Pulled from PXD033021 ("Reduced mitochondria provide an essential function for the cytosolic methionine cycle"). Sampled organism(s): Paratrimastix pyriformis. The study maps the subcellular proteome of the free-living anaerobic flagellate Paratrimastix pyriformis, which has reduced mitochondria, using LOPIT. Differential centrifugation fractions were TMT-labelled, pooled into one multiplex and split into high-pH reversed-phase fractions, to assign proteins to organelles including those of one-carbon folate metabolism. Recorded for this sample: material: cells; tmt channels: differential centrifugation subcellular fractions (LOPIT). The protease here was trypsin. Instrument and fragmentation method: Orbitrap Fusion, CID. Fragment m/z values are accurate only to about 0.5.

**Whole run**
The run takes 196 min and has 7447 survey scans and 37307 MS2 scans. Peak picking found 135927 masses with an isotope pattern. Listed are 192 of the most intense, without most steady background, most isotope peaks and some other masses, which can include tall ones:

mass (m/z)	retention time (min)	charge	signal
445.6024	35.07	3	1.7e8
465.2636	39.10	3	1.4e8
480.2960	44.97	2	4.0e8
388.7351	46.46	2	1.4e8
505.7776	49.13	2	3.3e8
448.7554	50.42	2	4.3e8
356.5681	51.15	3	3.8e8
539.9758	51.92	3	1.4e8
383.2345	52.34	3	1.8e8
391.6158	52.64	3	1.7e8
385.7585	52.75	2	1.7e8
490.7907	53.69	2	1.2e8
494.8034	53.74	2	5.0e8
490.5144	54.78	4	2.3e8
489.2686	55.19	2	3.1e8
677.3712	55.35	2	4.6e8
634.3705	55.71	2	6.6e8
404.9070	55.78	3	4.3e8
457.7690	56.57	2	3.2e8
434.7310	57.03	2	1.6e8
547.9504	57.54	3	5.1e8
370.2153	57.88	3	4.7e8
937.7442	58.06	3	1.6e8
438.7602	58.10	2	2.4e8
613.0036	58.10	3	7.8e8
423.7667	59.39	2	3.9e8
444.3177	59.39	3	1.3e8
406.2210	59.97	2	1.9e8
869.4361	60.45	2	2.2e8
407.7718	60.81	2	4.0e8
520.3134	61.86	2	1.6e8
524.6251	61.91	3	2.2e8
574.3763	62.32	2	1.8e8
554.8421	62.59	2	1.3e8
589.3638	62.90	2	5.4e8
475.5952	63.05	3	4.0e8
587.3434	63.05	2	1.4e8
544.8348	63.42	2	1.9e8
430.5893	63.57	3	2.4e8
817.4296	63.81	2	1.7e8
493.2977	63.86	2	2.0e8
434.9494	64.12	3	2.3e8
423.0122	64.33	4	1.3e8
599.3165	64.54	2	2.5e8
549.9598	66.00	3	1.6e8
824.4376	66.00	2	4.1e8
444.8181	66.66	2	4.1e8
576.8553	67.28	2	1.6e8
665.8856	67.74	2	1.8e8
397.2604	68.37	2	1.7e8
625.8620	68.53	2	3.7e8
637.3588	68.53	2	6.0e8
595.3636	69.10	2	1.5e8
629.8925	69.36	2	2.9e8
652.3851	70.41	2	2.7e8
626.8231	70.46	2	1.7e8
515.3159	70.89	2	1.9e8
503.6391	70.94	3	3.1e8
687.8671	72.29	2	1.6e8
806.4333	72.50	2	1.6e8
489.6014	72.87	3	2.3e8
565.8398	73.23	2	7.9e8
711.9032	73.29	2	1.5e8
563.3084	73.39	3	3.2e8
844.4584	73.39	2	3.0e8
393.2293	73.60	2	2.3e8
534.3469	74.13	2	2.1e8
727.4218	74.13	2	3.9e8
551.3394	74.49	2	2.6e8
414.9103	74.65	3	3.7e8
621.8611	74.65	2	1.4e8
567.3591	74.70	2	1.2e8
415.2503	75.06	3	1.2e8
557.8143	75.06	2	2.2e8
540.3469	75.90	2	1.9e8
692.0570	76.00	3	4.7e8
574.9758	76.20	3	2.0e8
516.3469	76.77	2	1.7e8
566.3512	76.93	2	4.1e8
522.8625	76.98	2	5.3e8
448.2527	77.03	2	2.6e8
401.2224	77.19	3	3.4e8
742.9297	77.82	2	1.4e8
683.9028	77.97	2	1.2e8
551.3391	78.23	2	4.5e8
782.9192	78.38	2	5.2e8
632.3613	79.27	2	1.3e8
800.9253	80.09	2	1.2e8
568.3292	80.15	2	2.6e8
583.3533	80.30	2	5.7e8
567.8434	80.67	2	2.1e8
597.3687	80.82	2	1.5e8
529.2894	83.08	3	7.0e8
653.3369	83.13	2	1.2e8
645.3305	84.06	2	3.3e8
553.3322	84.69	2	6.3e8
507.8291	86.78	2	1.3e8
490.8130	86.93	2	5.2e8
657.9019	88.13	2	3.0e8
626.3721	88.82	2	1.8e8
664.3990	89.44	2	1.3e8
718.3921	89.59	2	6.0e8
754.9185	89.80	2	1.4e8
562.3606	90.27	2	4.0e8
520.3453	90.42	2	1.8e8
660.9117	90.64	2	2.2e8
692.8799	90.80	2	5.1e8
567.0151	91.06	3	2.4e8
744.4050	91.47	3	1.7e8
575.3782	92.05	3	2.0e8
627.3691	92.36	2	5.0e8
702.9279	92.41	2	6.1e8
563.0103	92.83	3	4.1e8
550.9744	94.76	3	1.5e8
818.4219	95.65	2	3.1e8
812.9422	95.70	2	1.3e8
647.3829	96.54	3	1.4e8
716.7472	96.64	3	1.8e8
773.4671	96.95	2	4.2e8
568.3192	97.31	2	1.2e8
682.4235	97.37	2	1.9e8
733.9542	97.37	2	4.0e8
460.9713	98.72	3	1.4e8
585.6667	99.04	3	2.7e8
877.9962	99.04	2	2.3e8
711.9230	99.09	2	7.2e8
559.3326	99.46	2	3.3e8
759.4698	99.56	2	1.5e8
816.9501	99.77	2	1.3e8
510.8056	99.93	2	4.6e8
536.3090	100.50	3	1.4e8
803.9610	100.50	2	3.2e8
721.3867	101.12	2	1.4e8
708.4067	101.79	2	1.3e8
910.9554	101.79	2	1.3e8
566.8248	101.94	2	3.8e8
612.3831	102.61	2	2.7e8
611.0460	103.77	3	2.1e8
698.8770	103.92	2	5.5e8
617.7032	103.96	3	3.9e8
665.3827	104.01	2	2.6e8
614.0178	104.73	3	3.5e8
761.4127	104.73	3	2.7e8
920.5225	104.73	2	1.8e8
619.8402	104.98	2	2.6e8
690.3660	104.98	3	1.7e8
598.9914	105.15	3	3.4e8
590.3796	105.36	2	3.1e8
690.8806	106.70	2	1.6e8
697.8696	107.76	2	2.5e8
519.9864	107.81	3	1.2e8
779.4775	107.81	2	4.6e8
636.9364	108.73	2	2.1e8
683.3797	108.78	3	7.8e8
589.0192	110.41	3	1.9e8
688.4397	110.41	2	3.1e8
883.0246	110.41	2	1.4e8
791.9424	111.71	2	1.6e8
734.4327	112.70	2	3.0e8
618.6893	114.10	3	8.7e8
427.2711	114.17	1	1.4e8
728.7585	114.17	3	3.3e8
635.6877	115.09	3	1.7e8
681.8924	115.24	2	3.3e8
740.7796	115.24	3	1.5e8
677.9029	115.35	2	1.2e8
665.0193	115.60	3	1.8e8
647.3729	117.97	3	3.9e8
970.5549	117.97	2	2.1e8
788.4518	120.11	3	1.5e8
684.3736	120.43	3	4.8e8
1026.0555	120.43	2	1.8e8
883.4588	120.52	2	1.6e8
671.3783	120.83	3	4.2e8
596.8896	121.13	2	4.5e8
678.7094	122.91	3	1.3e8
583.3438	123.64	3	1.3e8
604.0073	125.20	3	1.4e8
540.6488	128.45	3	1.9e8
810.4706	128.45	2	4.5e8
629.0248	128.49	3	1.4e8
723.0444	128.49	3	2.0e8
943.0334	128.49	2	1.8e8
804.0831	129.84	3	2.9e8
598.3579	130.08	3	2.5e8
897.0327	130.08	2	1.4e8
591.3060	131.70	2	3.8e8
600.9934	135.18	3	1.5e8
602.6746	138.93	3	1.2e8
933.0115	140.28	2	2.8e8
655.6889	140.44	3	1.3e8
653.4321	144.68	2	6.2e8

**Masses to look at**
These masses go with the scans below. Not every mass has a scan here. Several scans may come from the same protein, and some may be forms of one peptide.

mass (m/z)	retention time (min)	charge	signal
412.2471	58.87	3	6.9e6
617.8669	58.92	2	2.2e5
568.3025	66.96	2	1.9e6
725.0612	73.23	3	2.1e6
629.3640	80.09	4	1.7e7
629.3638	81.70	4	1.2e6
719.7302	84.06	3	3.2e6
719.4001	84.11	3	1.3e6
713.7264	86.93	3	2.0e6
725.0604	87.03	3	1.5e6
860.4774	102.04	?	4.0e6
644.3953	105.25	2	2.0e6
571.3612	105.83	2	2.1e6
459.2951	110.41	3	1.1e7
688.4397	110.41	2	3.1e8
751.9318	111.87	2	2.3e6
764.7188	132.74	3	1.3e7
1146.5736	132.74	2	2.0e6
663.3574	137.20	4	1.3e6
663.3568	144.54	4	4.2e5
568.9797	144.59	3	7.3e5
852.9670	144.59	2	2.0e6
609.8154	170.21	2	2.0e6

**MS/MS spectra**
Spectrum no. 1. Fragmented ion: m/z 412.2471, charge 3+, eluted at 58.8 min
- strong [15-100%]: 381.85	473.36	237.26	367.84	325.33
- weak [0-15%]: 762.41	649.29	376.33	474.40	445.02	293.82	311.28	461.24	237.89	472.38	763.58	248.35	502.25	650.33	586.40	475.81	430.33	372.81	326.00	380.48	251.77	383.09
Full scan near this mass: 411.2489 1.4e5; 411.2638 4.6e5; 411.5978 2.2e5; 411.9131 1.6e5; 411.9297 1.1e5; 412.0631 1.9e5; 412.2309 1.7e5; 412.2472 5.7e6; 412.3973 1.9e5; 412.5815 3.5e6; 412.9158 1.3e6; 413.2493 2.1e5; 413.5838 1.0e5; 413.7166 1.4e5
Candidate: HGHLGFLPK[+229.1629], confident
Protein: 60S ribosomal protein L3 (PAPYR_9099, A0ABQ8UBZ4)
Marked peaks: 237.26: y2(2+), 293.82: y3(2+), 325.33: b6(2+), 376.33: y1, 381.85: b7(2+), 473.36: y2, 474.40: y2 13C, 502.25: b5, 586.40: y3, 649.29: b6, 650.33: b6 13C, 762.41: b7, 763.58: b7 13C

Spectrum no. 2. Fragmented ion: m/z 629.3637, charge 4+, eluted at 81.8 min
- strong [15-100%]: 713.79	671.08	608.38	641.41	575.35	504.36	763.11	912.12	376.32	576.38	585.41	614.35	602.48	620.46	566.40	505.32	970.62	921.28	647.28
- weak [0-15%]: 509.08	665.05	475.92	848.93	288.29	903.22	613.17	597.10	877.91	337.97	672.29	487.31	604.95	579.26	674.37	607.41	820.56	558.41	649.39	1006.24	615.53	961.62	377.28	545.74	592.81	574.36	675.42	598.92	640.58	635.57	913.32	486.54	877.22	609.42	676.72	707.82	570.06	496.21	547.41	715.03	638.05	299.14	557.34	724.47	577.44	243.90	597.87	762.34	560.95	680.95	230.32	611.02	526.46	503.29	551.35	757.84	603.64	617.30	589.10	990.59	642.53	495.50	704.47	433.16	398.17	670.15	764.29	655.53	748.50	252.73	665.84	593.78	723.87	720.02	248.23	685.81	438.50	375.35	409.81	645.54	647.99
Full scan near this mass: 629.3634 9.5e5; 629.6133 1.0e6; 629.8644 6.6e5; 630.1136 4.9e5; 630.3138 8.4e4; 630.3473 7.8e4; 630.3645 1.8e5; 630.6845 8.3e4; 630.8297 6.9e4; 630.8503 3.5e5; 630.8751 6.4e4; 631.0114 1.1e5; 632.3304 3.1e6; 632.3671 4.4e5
Candidate: [+229.1629]-K[+229.1629]SHIMEIQVN[+0.9840]GGSVAQK[+229.1629], probable
Protein: 60S ribosomal protein L3 (PAPYR_9099, A0ABQ8UBZ4)
Marked peaks: 288.29: y3(2+), 376.32: y1, 377.28: y1 13C, 475.92: b8(3+), 504.36: y2, 505.32: y2 13C, 509.08: b9(3+), 566.40: b11(3+), 575.35: y3, 576.38: y3 13C, 585.41: b12(3+), 614.35: y15(3+) or b13(3+), 671.08: b15(3+), 713.79: b8(2+) or b16(3+), 763.11: b9(2+), 848.93: b11(2+), 912.12: b13-H2O(2+) or y15-H2O(2+), 921.28: y15(2+) or b13(2+), 970.62: b14(2+), 990.59: y8

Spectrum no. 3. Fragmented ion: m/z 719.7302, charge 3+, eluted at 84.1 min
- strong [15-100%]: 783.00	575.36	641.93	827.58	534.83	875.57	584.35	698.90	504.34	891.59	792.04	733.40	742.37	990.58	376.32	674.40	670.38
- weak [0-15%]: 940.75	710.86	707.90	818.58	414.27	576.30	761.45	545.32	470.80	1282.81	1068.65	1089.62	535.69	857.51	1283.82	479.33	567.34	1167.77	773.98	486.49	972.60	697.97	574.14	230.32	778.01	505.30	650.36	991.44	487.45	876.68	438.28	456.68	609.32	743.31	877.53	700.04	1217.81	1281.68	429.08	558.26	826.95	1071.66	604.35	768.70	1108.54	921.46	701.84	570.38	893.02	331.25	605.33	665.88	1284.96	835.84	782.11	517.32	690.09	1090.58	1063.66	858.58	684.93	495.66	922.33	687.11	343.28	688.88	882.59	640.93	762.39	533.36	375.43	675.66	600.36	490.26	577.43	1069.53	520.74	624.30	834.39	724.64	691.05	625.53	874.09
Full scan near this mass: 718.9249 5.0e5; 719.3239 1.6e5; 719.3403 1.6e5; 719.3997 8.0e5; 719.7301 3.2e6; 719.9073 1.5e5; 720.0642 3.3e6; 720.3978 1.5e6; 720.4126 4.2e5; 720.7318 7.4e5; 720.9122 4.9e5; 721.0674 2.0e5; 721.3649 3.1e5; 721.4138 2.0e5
Relative to scan 2, this peptide measures about 357.26 Da lighter. The peaks in common include scan 2's y1, y2, y3 and y8. Shifted by that mass, divided by the ion's charge: that scan's b9(2+) to 584.35 (b8(2+) here), b11(2+) to 670.38 (b10(2+) here), b14(2+) to 792.04 (b13(2+) here).
Candidate: [+229.1629]-SHIMEIQVN[+0.9840]GGSVAQK[+229.1629], confident
Protein: 60S ribosomal protein L3 (PAPYR_9099, A0ABQ8UBZ4)
Marked peaks: 376.32: y1, 414.27: b5(2+), 438.28: y7(2+), 470.80: b6(2+), 504.34: y2, 505.30: y2 13C, 534.83: b7(2+), 545.32: y9(2+), 567.34: b3, 575.36: y3, 576.30: y3 13C, 584.35: b8(2+), 609.32: y10(2+), 641.93: b9(2+), 665.88: y11(2+), 670.38: b10(2+), 674.40: y4, 698.90: b11(2+), 733.40: b12-H2O(2+), 742.37: b12(2+), 761.45: y5, 762.39: y5 13C, 783.00: b13-H2O(2+), 792.04: b13(2+), 818.58: y6, 827.58: b14(2+), 857.51: y7-H2O, 858.58: y7-H2O 13C, 875.57: y7, 876.68: y7 13C, 891.59: b15(2+), 940.75: b6, 972.60: y8-H2O, 990.58: y8, 991.44: y8 13C, 1068.65: b7, 1069.53: b7 13C, 1071.66: y9-H2O, 1089.62: y9, 1090.58: y9 13C, 1167.77: b8, 1217.81: y10, 1282.81: b9, 1283.82: b9 13C

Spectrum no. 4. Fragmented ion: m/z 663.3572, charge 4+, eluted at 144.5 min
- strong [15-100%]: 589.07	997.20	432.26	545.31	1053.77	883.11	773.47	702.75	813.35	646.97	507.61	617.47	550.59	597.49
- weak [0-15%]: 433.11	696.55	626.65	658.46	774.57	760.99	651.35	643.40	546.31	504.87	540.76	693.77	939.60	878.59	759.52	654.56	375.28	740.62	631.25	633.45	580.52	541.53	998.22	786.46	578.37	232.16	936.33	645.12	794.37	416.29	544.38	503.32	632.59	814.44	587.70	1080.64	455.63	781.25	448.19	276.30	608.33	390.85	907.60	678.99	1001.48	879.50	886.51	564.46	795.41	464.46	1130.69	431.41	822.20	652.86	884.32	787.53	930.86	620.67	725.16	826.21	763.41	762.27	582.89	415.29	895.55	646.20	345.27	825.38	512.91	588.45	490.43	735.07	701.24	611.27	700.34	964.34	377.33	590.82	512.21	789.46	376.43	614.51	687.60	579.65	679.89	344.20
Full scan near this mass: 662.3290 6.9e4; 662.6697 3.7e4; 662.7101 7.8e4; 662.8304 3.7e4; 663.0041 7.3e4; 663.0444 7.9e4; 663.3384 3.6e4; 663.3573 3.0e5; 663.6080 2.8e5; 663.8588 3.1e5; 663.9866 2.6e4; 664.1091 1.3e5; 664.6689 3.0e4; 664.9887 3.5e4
Candidate: [+229.1629]-TVNVHDLFHVEEDIDIIGVTR, confident
Protein: 60S ribosomal protein L3 (PAPYR_9099, A0ABQ8UBZ4)
Marked peaks: 375.28: y3, 376.43: y3 13C, 432.26: y4, 433.11: y4 13C, 504.87: b7(2+), 507.61: b11(3+), 544.38: b3, 545.31: y5, 546.31: y5 13C, 550.59: b12(3+), 589.07: b13(3+), 626.65: b14(3+), 643.40: b4, 646.97: b9(2+), 658.46: y6, 696.55: b10(2+), 759.52: b18(3+), 760.99: b11(2+), 763.41: b5-NH3, 773.47: y7, 774.57: y7 13C, 878.59: y15(2+), 883.11: b13(2+), 886.51: y8, 895.55: b6, 939.60: b14(2+), 997.20: b15(2+), 1001.48: y9, 1053.77: b16(2+), 1130.69: y10

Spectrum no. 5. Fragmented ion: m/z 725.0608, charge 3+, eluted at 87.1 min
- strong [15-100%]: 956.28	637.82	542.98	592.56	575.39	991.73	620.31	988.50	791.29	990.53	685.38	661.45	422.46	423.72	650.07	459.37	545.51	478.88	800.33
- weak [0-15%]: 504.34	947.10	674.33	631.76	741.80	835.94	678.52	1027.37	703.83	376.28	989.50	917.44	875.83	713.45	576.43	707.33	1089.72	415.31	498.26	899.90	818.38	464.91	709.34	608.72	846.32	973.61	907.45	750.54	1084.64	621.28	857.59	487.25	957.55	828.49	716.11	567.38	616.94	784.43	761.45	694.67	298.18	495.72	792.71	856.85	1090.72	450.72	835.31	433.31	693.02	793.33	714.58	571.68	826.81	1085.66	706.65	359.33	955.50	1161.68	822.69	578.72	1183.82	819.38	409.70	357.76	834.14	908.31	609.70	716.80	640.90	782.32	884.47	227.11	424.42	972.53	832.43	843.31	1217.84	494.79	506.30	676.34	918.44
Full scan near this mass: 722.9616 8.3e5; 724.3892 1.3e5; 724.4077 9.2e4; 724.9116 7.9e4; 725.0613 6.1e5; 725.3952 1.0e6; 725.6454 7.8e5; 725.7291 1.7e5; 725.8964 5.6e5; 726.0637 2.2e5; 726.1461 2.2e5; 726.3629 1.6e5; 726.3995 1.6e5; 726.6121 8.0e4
Compared with scan 3, this peptide measures about 15.99 Da heavier. The peaks in common include that scan's y2, y3, y4, y5, y6, y8, y9 and y9(2+). Moved by the same mass, divided by the ion's charge: that scan's b5(2+) to 422.46, b6(2+) to 478.88, b7 to 1084.64, b7(2+) to 542.98, b8(2+) to 592.56.
Candidate: [+229.1629]-SHIM[+15.9949]EIQVN[+0.9840]GGSVAQK[+229.1629], confident
Protein: 60S ribosomal protein L3 (PAPYR_9099, A0ABQ8UBZ4)
Marked peaks: 376.28: y1, 422.46: b5(2+), 478.88: b6(2+), 495.72: y8(2+), 504.34: y2, 542.98: b7(2+), 545.51: y9(2+), 567.38: b3, 575.39: y3, 576.43: y3 13C, 592.56: b8(2+), 650.07: b9(2+), 674.33: y4, 678.52: b10(2+), 707.33: b11(2+), 750.54: b12(2+), 761.45: y5, 800.33: b13(2+) or y6-H2O, 818.38: y6, 819.38: y6 13C, 843.31: b5, 899.90: b15(2+), 972.53: y8-H2O, 990.53: y8, 1084.64: b7, 1085.66: b7 13C, 1089.72: y9, 1090.72: y9 13C

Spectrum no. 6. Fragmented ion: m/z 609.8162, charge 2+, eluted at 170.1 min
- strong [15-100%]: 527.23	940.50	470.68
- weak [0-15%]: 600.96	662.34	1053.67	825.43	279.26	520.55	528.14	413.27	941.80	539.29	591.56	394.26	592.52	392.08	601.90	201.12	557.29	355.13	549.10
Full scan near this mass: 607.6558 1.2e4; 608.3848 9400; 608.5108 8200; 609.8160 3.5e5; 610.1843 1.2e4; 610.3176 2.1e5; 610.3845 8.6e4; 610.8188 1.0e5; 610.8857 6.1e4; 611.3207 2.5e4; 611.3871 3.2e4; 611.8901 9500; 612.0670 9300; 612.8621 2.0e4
Candidate: [+229.1629]-VDFAYDLF, confident
Protein: 60S ribosomal protein L3 (PAPYR_9099, A0ABQ8UBZ4)
Marked peaks: 279.26: y2, 394.26: y3, 539.29: y4-H2O, 557.29: y4, 591.56: b3, 600.96: p-H2O(2+), 662.34: b4, 825.43: b5, 940.50: b6, 1053.67: b7

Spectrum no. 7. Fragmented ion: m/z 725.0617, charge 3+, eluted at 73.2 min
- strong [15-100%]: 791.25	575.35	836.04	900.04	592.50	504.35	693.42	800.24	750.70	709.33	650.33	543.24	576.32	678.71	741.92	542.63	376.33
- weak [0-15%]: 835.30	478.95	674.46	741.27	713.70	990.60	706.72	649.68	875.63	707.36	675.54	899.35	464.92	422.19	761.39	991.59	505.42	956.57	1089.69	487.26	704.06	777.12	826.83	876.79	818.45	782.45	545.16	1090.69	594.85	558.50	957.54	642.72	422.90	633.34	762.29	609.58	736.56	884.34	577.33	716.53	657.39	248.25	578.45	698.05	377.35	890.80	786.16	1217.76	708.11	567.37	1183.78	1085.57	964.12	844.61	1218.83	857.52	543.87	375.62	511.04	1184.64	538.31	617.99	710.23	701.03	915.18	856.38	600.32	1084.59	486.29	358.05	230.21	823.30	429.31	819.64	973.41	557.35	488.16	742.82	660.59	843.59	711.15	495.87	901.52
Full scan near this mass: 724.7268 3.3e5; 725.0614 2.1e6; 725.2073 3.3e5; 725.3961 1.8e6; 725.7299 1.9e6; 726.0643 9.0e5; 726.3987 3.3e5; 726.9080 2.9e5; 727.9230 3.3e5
The same precursor as scan 5, but 14 min earlier. Recurring here: that scan's y1, y2, y3, y4, y5, y6, y8 and y9.
Candidate: [+229.1629]-SHIM[+15.9949]EIQVN[+0.9840]GGSVAQK[+229.1629], confident
Protein: 60S ribosomal protein L3 (PAPYR_9099, A0ABQ8UBZ4)
Marked peaks: 376.33: y1, 377.35: y1 13C, 422.19: b5(2+), 478.95: b6(2+), 504.35: y2, 505.42: y2 13C, 543.24: b7(2+), 567.37: b3, 575.35: y3, 576.32: y3 13C, 592.50: b8(2+), 609.58: y10(2+), 650.33: b9(2+), 674.46: y4, 675.54: y4 13C, 678.71: b10(2+), 706.72: b11(2+), 750.70: b12(2+), 761.39: y5, 762.29: y5 13C, 800.24: b13(2+), 818.45: y6, 819.64: y6 13C, 835.30: b14(2+), 857.52: y7-H2O, 875.63: y7, 876.79: y7 13C, 956.57: b6, 957.54: b6 13C, 990.60: y8, 991.59: y8 13C, 1089.69: y9, 1090.69: y9 13C, 1183.78: b8, 1184.64: b8 13C, 1217.76: y10, 1218.83: y10 13C

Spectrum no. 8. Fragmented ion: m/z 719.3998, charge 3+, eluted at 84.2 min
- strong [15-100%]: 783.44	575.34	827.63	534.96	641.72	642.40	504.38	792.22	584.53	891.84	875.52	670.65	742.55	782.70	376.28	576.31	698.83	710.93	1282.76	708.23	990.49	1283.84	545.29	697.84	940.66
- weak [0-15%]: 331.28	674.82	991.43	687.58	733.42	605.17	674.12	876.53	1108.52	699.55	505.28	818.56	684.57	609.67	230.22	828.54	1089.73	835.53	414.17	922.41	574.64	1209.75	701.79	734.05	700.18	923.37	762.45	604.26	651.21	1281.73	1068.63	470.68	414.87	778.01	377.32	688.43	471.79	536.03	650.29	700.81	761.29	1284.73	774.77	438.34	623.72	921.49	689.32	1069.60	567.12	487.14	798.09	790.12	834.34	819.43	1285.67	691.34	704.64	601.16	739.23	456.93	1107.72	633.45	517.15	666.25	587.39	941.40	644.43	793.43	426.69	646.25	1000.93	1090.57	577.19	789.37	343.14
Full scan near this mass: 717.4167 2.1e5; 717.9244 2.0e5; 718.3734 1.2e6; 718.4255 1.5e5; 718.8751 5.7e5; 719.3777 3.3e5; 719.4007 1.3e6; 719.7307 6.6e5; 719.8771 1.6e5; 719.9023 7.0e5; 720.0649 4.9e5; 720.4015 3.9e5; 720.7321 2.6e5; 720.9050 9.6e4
Against scan 3, this peptide measures about 0.99 Da lighter. The peaks in common include that scan's b11(2+), y1, y2, y3, y6, y7, y7(2+) and y9(2+).
Candidate: [+229.1629]-SHIMEIQVNGGSVAQK[+229.1629], confident
Protein: 60S ribosomal protein L3 (PAPYR_9099, A0ABQ8UBZ4)
Marked peaks: 376.28: y1, 377.32: y1 13C, 414.17: b5(2+), 438.34: y7(2+), 504.38: y2, 505.28: y2 13C, 534.96: b7(2+), 545.29: y9(2+), 575.34: y3, 576.31: y3 13C, 584.53: b8(2+), 641.72: b9(2+), 698.83: b11(2+), 782.70: b13-H2O(2+), 818.56: y6, 819.43: y6 13C, 875.52: y7, 876.53: y7 13C, 940.66: b6, 1068.63: b7, 1069.60: b7 13C, 1281.73: b9

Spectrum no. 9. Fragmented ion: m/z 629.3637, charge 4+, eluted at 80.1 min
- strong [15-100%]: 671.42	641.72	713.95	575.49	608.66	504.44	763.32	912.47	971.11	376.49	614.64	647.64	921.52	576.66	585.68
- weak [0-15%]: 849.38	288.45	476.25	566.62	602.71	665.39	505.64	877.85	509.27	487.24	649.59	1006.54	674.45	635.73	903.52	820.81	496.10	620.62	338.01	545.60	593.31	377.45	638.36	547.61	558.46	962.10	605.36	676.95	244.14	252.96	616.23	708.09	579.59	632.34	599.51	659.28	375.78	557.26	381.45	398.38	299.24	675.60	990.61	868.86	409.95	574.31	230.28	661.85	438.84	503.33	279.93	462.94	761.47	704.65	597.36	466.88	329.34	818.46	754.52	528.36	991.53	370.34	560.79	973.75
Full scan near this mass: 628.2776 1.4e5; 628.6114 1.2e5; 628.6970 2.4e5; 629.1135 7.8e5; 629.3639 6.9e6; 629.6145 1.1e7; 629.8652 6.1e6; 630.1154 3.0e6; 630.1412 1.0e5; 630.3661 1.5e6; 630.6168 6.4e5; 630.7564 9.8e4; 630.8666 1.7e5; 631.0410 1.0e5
Candidate: [+229.1629]-K[+229.1629]SHIMEIQVN[+0.9840]GGSVAQK[+229.1629], unlikely; [+229.1629]-K[+229.1629]SHIMEIQ[+0.9840]VNGGSVAQK[+229.1629], unlikely
Too few site-determining ions to place the modification firmly.
Protein: 60S ribosomal protein L3 (PAPYR_9099, A0ABQ8UBZ4), if the peptide is right
Marked peaks for the leading candidate: 252.96: y2(2+), 288.45: y3(2+), 376.49: y1, 377.45: y1 13C, 381.45: y5(2+), 476.25: b8(3+), 496.10: y8(2+), 504.44: y2, 505.64: y2 13C, 509.27: b9(3+), 545.60: y9(2+), 558.46: y3-NH3, 566.62: b11(3+), 575.49: y3, 576.66: y3 13C, 585.68: b12(3+), 614.64: y15(3+) or b13(3+), 647.64: b14(3+), 649.59: b7(2+), 671.42: b15(3+), 763.32: b9(2+), 820.81: b10(2+), 849.38: b11(2+), 877.85: b12(2+), 1006.54: b15(2+)

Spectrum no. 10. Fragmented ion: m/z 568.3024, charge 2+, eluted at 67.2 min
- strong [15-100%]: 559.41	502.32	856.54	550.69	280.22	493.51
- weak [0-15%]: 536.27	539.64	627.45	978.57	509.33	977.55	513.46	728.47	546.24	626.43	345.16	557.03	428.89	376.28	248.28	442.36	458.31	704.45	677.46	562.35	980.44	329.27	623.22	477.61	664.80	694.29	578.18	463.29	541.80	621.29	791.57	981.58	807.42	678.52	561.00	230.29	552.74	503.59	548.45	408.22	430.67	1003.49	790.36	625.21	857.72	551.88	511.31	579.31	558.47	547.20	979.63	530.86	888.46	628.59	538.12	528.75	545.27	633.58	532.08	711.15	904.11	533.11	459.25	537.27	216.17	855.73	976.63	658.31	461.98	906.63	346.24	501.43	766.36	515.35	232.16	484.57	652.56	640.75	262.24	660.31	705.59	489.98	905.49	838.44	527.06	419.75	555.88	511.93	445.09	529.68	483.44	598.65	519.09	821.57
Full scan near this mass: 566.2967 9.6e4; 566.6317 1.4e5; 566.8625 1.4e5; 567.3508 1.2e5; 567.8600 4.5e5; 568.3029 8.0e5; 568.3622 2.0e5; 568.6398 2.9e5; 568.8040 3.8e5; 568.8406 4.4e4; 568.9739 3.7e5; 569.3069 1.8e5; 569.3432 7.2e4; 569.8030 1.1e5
Candidate: [+229.1629]-VLANTQM[+15.9949]N, confident
Protein: 60S ribosomal protein L3 (PAPYR_9099, A0ABQ8UBZ4)
Marked peaks: 280.22: y2, 329.27: b1, 408.22: y3, 442.36: b2, 509.33: y4, 513.46: b3, 559.41: p-H2O(2+), 623.22: y5, 627.45: b4, 628.59: b4 13C, 694.29: y6, 728.47: b5, 790.36: y7-NH3, 807.42: y7, 856.54: b6, 857.72: b6 13C, 1003.49: b7

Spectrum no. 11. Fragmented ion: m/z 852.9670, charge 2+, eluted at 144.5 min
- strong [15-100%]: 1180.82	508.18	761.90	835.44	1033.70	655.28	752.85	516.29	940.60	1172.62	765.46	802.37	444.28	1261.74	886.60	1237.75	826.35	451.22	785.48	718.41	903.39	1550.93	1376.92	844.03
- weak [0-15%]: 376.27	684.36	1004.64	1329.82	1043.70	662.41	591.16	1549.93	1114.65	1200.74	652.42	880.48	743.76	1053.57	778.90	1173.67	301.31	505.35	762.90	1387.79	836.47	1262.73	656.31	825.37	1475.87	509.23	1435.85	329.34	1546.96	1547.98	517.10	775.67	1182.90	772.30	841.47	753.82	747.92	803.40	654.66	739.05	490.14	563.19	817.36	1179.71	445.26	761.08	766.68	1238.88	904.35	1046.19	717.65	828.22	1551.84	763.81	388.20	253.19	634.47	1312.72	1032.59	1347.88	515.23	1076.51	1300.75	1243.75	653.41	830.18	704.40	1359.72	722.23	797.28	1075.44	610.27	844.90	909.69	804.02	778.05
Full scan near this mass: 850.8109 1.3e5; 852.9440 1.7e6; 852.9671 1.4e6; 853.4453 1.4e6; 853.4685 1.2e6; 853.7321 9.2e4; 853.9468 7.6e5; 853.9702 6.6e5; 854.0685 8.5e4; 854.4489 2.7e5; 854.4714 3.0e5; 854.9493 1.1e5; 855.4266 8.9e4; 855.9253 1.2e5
Against scan 6, the neutral mass is about 486.30 Da heavier. Recurring here: that scan's b4, b5, b6 and b7. Moved by the same mass: that scan's y2 to 765.46 (y4 here), y3 to 880.48 (y5 here), y4 to 1043.70 (y6 here).
Candidate: [+229.1629]-VDFAYDLFEK[+229.1629], confident
Protein: 60S ribosomal protein L3 (PAPYR_9099, A0ABQ8UBZ4)
Marked peaks: 301.31: a1, 329.34: b1, 376.27: y1, 444.28: b2, 445.26: b2 13C, 505.35: y2, 652.42: y3, 653.41: y3 13C, 662.41: b4, 765.46: y4, 825.37: b5, 844.03: p-H2O(2+), 880.48: y5, 940.60: b6, 1043.70: y6, 1053.57: b7, 1114.65: y7, 1200.74: b8, 1261.74: y8, 1262.73: y8 13C, 1329.82: b9, 1376.92: y9

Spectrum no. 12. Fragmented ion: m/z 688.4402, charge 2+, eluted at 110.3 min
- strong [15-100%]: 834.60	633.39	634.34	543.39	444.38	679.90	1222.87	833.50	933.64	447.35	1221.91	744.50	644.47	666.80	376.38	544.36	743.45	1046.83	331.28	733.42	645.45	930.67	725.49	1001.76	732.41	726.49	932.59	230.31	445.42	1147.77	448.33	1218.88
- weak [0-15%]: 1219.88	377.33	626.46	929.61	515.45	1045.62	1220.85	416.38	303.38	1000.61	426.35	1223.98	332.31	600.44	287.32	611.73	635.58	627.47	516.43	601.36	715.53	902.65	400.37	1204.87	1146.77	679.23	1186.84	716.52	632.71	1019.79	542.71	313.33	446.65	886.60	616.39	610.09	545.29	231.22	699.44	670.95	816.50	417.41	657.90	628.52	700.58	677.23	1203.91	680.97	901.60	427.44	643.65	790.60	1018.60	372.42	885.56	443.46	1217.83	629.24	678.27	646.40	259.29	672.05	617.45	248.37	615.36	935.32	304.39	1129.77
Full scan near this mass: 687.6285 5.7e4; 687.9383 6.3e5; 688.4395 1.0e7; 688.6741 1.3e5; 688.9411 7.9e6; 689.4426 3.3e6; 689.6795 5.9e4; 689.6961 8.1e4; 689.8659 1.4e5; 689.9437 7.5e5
Candidate: [+229.1629]-TLVTVWAK[+229.1629], confident
Protein: 60S ribosomal protein L3 (PAPYR_9099, A0ABQ8UBZ4)
Marked peaks: 303.38: a1, 331.28: b1, 376.38: y1, 377.33: y1 13C, 416.38: a2, 426.35: b2-H2O, 427.44: b2-H2O 13C, 444.38: b2, 445.42: b2 13C, 447.35: y2, 448.33: y2 13C, 515.45: a3, 543.39: b3, 615.36: y3-H2O, 626.46: b4-H2O, 633.39: y3, 644.47: b4, 679.90: p-H2O(2+), 725.49: b5-H2O, 732.41: y4, 743.45: b5, 816.50: y5-NH3, 833.50: y5, 901.60: a6, 929.61: b6, 932.59: y6, 1000.61: b7, 1045.62: y7

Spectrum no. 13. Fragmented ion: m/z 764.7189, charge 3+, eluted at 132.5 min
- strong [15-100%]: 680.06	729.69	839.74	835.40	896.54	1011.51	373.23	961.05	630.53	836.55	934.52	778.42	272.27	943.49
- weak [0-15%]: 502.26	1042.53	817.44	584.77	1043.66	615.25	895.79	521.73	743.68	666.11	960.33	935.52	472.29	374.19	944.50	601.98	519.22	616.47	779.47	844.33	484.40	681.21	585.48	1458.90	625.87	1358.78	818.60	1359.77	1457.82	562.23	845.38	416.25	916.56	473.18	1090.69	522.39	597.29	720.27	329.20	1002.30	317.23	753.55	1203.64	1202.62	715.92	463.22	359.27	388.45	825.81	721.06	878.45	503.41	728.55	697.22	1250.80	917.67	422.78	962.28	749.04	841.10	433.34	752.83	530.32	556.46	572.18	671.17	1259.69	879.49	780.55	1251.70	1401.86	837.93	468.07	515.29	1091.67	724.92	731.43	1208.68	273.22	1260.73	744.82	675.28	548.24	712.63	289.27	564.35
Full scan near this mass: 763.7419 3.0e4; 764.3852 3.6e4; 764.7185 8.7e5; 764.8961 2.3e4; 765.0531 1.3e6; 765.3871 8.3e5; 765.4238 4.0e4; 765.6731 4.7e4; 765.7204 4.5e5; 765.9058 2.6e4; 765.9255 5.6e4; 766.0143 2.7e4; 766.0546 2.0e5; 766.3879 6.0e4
Candidate: [+229.1629]-EC[+57.0215]PPMVVC[+57.0215]GVVGYIETPR, confident
Protein: 60S ribosomal protein L3 (PAPYR_9099, A0ABQ8UBZ4)
Marked peaks: 272.27: y2, 359.27: b1, 373.23: y3, 374.19: y3 13C, 472.29: b6(2+), 502.26: y4, 503.41: y4 13C, 519.22: b2, 521.73: b7(2+), 601.98: b8(2+), 615.25: y5, 625.87: y11(2+), 630.53: b9(2+), 680.06: b10(2+), 729.69: b11(2+), 778.42: y6, 779.47: y6 13C, 817.44: y7-H2O, 818.60: y7-H2O 13C, 835.40: y7, 836.55: y7 13C, 839.74: b13(2+), 844.33: b5, 845.38: b5 13C, 895.79: b14(2+), 916.56: y8-H2O, 917.67: y8-H2O 13C, 934.52: y8, 935.52: y8 13C, 943.49: b6, 944.50: b6 13C, 960.33: b15(2+), 1042.53: b7, 1090.69: y10, 1091.67: y10 13C, 1202.62: b8, 1259.69: b9, 1260.73: b9 13C, 1358.78: b10, 1359.77: b10 13C, 1457.82: b11

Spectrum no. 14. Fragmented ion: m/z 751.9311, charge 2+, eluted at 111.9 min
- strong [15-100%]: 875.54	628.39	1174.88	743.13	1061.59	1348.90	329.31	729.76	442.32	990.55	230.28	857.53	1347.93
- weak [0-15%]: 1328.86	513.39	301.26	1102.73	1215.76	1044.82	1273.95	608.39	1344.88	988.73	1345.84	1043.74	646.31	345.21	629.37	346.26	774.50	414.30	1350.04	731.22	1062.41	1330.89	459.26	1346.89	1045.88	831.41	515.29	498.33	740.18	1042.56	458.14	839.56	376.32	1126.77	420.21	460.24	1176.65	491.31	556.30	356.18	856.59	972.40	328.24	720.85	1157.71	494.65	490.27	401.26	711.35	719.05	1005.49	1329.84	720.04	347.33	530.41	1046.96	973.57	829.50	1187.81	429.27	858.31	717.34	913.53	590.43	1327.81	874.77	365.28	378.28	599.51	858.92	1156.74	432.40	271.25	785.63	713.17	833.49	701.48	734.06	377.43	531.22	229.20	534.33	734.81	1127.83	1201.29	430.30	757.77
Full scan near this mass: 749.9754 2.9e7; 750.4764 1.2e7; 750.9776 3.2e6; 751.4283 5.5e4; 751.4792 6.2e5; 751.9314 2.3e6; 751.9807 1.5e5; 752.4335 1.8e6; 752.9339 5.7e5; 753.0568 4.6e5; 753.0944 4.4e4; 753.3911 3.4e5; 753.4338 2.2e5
Relative to scan 10, this peptide measures about 367.26 Da heavier. Recurring here: that scan's b1, b2 and b3. Shifted by that mass: that scan's y5 to 990.55 (y8 here), y6 to 1061.59 (y9 here), y7 to 1174.88 (y10 here).
Candidate: [+229.1629]-VLAN[+0.9840]TQMNLLR, confident
Protein: 60S ribosomal protein L3 (PAPYR_9099, A0ABQ8UBZ4)
Marked peaks: 301.26: a1, 329.31: b1, 414.30: a2, 442.32: b2, 498.33: y4-NH3, 513.39: b3, 515.29: y4, 628.39: b4, 646.31: y5, 743.13: p-H2O(2+), 774.50: y6, 839.56: b6-H2O, 857.53: b6, 875.54: y7, 988.73: b7, 990.55: y8, 1043.74: y9-H2O, 1061.59: y9, 1062.41: y9 13C, 1102.73: b8, 1157.71: y10-NH3, 1174.88: y10, 1215.76: b9, 1328.86: b10, 1329.84: b10 13C

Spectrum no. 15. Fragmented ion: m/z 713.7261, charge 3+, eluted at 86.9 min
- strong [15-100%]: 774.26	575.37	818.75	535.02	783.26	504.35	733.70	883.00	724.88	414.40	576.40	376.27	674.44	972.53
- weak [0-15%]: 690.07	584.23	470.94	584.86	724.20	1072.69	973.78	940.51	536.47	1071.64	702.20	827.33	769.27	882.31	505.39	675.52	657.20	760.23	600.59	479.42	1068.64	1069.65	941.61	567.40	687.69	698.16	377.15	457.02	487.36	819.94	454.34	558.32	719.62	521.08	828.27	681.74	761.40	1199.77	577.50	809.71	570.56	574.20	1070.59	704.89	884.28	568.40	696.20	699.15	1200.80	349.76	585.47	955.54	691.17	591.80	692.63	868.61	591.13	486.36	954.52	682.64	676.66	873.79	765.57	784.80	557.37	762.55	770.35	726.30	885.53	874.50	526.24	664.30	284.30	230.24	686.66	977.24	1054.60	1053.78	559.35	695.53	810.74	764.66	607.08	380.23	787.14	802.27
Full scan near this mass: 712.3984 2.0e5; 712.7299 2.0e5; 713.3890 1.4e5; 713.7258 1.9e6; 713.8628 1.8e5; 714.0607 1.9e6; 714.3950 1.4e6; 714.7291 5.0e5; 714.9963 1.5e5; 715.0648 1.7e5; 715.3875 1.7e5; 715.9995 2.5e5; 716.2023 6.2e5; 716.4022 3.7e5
Against scan 8, the neutral mass is about 17.02 Da lighter. Recurring here: that scan's b5(2+), b6, b7, b7(2+), b8(2+), y1, y2 and y3. Shifted by that mass, divided by the ion's charge: scan 8's b11(2+) to 690.07, y9(2+) to 536.47.
Candidate: [+229.1629]-SHIMEIQVN[-17.0265]GGSVAQK[+229.1629], likely
Protein: 60S ribosomal protein L3 (PAPYR_9099, A0ABQ8UBZ4), if the peptide is right
Marked peaks: 376.27: y1, 377.15: y1 13C, 414.40: b5(2+), 454.34: b2, 470.94: b6(2+), 504.35: y2, 505.39: y2 13C, 535.02: b7(2+), 536.47: y9(2+), 558.32: y3-NH3, 559.35: y3-NH3 13C, 567.40: b3, 568.40: b3 13C, 575.37: y3, 576.40: y3 13C, 584.23: b8(2+), 674.44: y4, 675.52: y4 13C, 690.07: b11(2+), 733.70: b12(2+), 783.26: b13(2+), 818.75: b14(2+), 827.33: b5, 828.27: b5 13C, 882.31: b15(2+), 940.51: b6, 941.61: b6 13C, 972.53: y8, 1068.64: b7, 1071.64: y9, 1199.77: y10, 1200.80: y10 13C

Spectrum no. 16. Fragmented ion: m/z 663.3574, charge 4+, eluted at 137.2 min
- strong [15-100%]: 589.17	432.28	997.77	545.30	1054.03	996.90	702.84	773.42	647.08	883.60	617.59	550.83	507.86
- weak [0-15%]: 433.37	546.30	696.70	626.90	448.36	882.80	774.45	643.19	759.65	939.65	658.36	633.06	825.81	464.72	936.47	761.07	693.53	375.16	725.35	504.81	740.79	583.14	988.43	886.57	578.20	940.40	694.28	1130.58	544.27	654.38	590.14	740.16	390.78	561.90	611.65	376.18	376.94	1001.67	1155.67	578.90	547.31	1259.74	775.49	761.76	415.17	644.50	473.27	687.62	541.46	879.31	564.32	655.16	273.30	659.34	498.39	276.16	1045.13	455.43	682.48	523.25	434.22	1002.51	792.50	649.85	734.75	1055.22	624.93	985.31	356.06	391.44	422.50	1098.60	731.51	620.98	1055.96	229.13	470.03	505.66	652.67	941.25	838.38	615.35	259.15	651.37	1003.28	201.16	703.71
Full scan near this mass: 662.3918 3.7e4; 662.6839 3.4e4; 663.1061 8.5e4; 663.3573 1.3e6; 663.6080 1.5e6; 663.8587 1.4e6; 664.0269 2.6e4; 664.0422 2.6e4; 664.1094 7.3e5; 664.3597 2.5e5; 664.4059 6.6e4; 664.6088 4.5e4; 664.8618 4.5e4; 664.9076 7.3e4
Same precursor as scan 4, but 7 min earlier. Shared peaks include scan 4's y3, y4, y5, y6, y7, y8, y9 and y10.
Candidate: [+229.1629]-TVNVHDLFHVEEDIDIIGVTR, confident
Protein: 60S ribosomal protein L3 (PAPYR_9099, A0ABQ8UBZ4)
Marked peaks: 375.16: y3, 390.78: b5(2+), 415.17: y4-NH3, 432.28: y4, 433.37: y4 13C, 448.36: b6(2+), 504.81: b7(2+), 507.86: b11(3+), 544.27: b3, 545.30: y5, 546.30: y5 13C, 550.83: b12(3+), 589.17: b13(3+), 626.90: b14(3+), 647.08: b9(2+), 658.36: y6, 659.34: y6 13C, 696.70: b10(2+) or b16-H2O(3+), 702.84: b16(3+), 759.65: b18(3+), 761.07: b11(2+), 773.42: y7, 774.45: y7 13C, 882.80: b13(2+), 886.57: y8, 939.65: b14(2+), 996.90: b15(2+), 1001.67: y9, 1002.51: y9 13C, 1054.03: y18(2+) or b16(2+), 1130.58: y10, 1155.67: b8, 1259.74: y11

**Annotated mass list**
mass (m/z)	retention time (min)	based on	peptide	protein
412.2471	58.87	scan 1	HGHLGFLPK[+229.1629]	60S ribosomal protein L3 (A0ABQ8UBZ4)
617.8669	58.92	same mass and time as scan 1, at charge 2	HGHLGFLPK[+229.1629]	60S ribosomal protein L3 (A0ABQ8UBZ4)
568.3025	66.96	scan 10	[+229.1629]-VLANTQM[+15.9949]N	60S ribosomal protein L3 (A0ABQ8UBZ4)
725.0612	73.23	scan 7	[+229.1629]-SHIM[+15.9949]EIQVN[+0.9840]GGSVAQK[+229.1629]	60S ribosomal protein L3 (A0ABQ8UBZ4)
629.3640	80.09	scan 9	[+229.1629]-K[+229.1629]SHIMEIQVN[+0.9840]GGSVAQK[+229.1629] (only a guess)	60S ribosomal protein L3 (A0ABQ8UBZ4), if the peptide is right
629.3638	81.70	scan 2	[+229.1629]-K[+229.1629]SHIMEIQVN[+0.9840]GGSVAQK[+229.1629]	60S ribosomal protein L3 (A0ABQ8UBZ4)
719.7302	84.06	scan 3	[+229.1629]-SHIMEIQVN[+0.9840]GGSVAQK[+229.1629]	60S ribosomal protein L3 (A0ABQ8UBZ4)
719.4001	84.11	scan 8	[+229.1629]-SHIMEIQVNGGSVAQK[+229.1629]	60S ribosomal protein L3 (A0ABQ8UBZ4)
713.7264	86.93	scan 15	[+229.1629]-SHIMEIQVN[-17.0265]GGSVAQK[+229.1629] (uncertain)	60S ribosomal protein L3 (A0ABQ8UBZ4), if the peptide is right
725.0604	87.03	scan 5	[+229.1629]-SHIM[+15.9949]EIQVN[+0.9840]GGSVAQK[+229.1629]	60S ribosomal protein L3 (A0ABQ8UBZ4)
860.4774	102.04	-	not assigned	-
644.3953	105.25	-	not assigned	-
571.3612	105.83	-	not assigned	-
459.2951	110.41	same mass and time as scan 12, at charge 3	[+229.1629]-TLVTVWAK[+229.1629]	60S ribosomal protein L3 (A0ABQ8UBZ4)
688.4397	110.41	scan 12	[+229.1629]-TLVTVWAK[+229.1629]	60S ribosomal protein L3 (A0ABQ8UBZ4)
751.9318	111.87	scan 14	[+229.1629]-VLAN[+0.9840]TQMNLLR	60S ribosomal protein L3 (A0ABQ8UBZ4)
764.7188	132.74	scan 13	[+229.1629]-EC[+57.0215]PPMVVC[+57.0215]GVVGYIETPR	60S ribosomal protein L3 (A0ABQ8UBZ4)
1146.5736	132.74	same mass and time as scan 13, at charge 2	[+229.1629]-EC[+57.0215]PPMVVC[+57.0215]GVVGYIETPR	60S ribosomal protein L3 (A0ABQ8UBZ4)
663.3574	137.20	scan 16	[+229.1629]-TVNVHDLFHVEEDIDIIGVTR	60S ribosomal protein L3 (A0ABQ8UBZ4)
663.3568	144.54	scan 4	[+229.1629]-TVNVHDLFHVEEDIDIIGVTR	60S ribosomal protein L3 (A0ABQ8UBZ4)
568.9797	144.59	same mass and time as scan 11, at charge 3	[+229.1629]-VDFAYDLFEK[+229.1629]	60S ribosomal protein L3 (A0ABQ8UBZ4)
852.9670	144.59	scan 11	[+229.1629]-VDFAYDLFEK[+229.1629]	60S ribosomal protein L3 (A0ABQ8UBZ4)
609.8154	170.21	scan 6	[+229.1629]-VDFAYDLF	60S ribosomal protein L3 (A0ABQ8UBZ4)

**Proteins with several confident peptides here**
- Scans 1, 2, 3, 4, 5, 6, 7, 8, 10, 11, 12, 13, 14 and 16: 10 peptides of 60S ribosomal protein L3 (PAPYR_9099, A0ABQ8UBZ4). These scans cover residues 11-19, 78-95, 99-106, 155-165 and 170-217 of its 390 residues. Scans 9 and 15 may belong here too.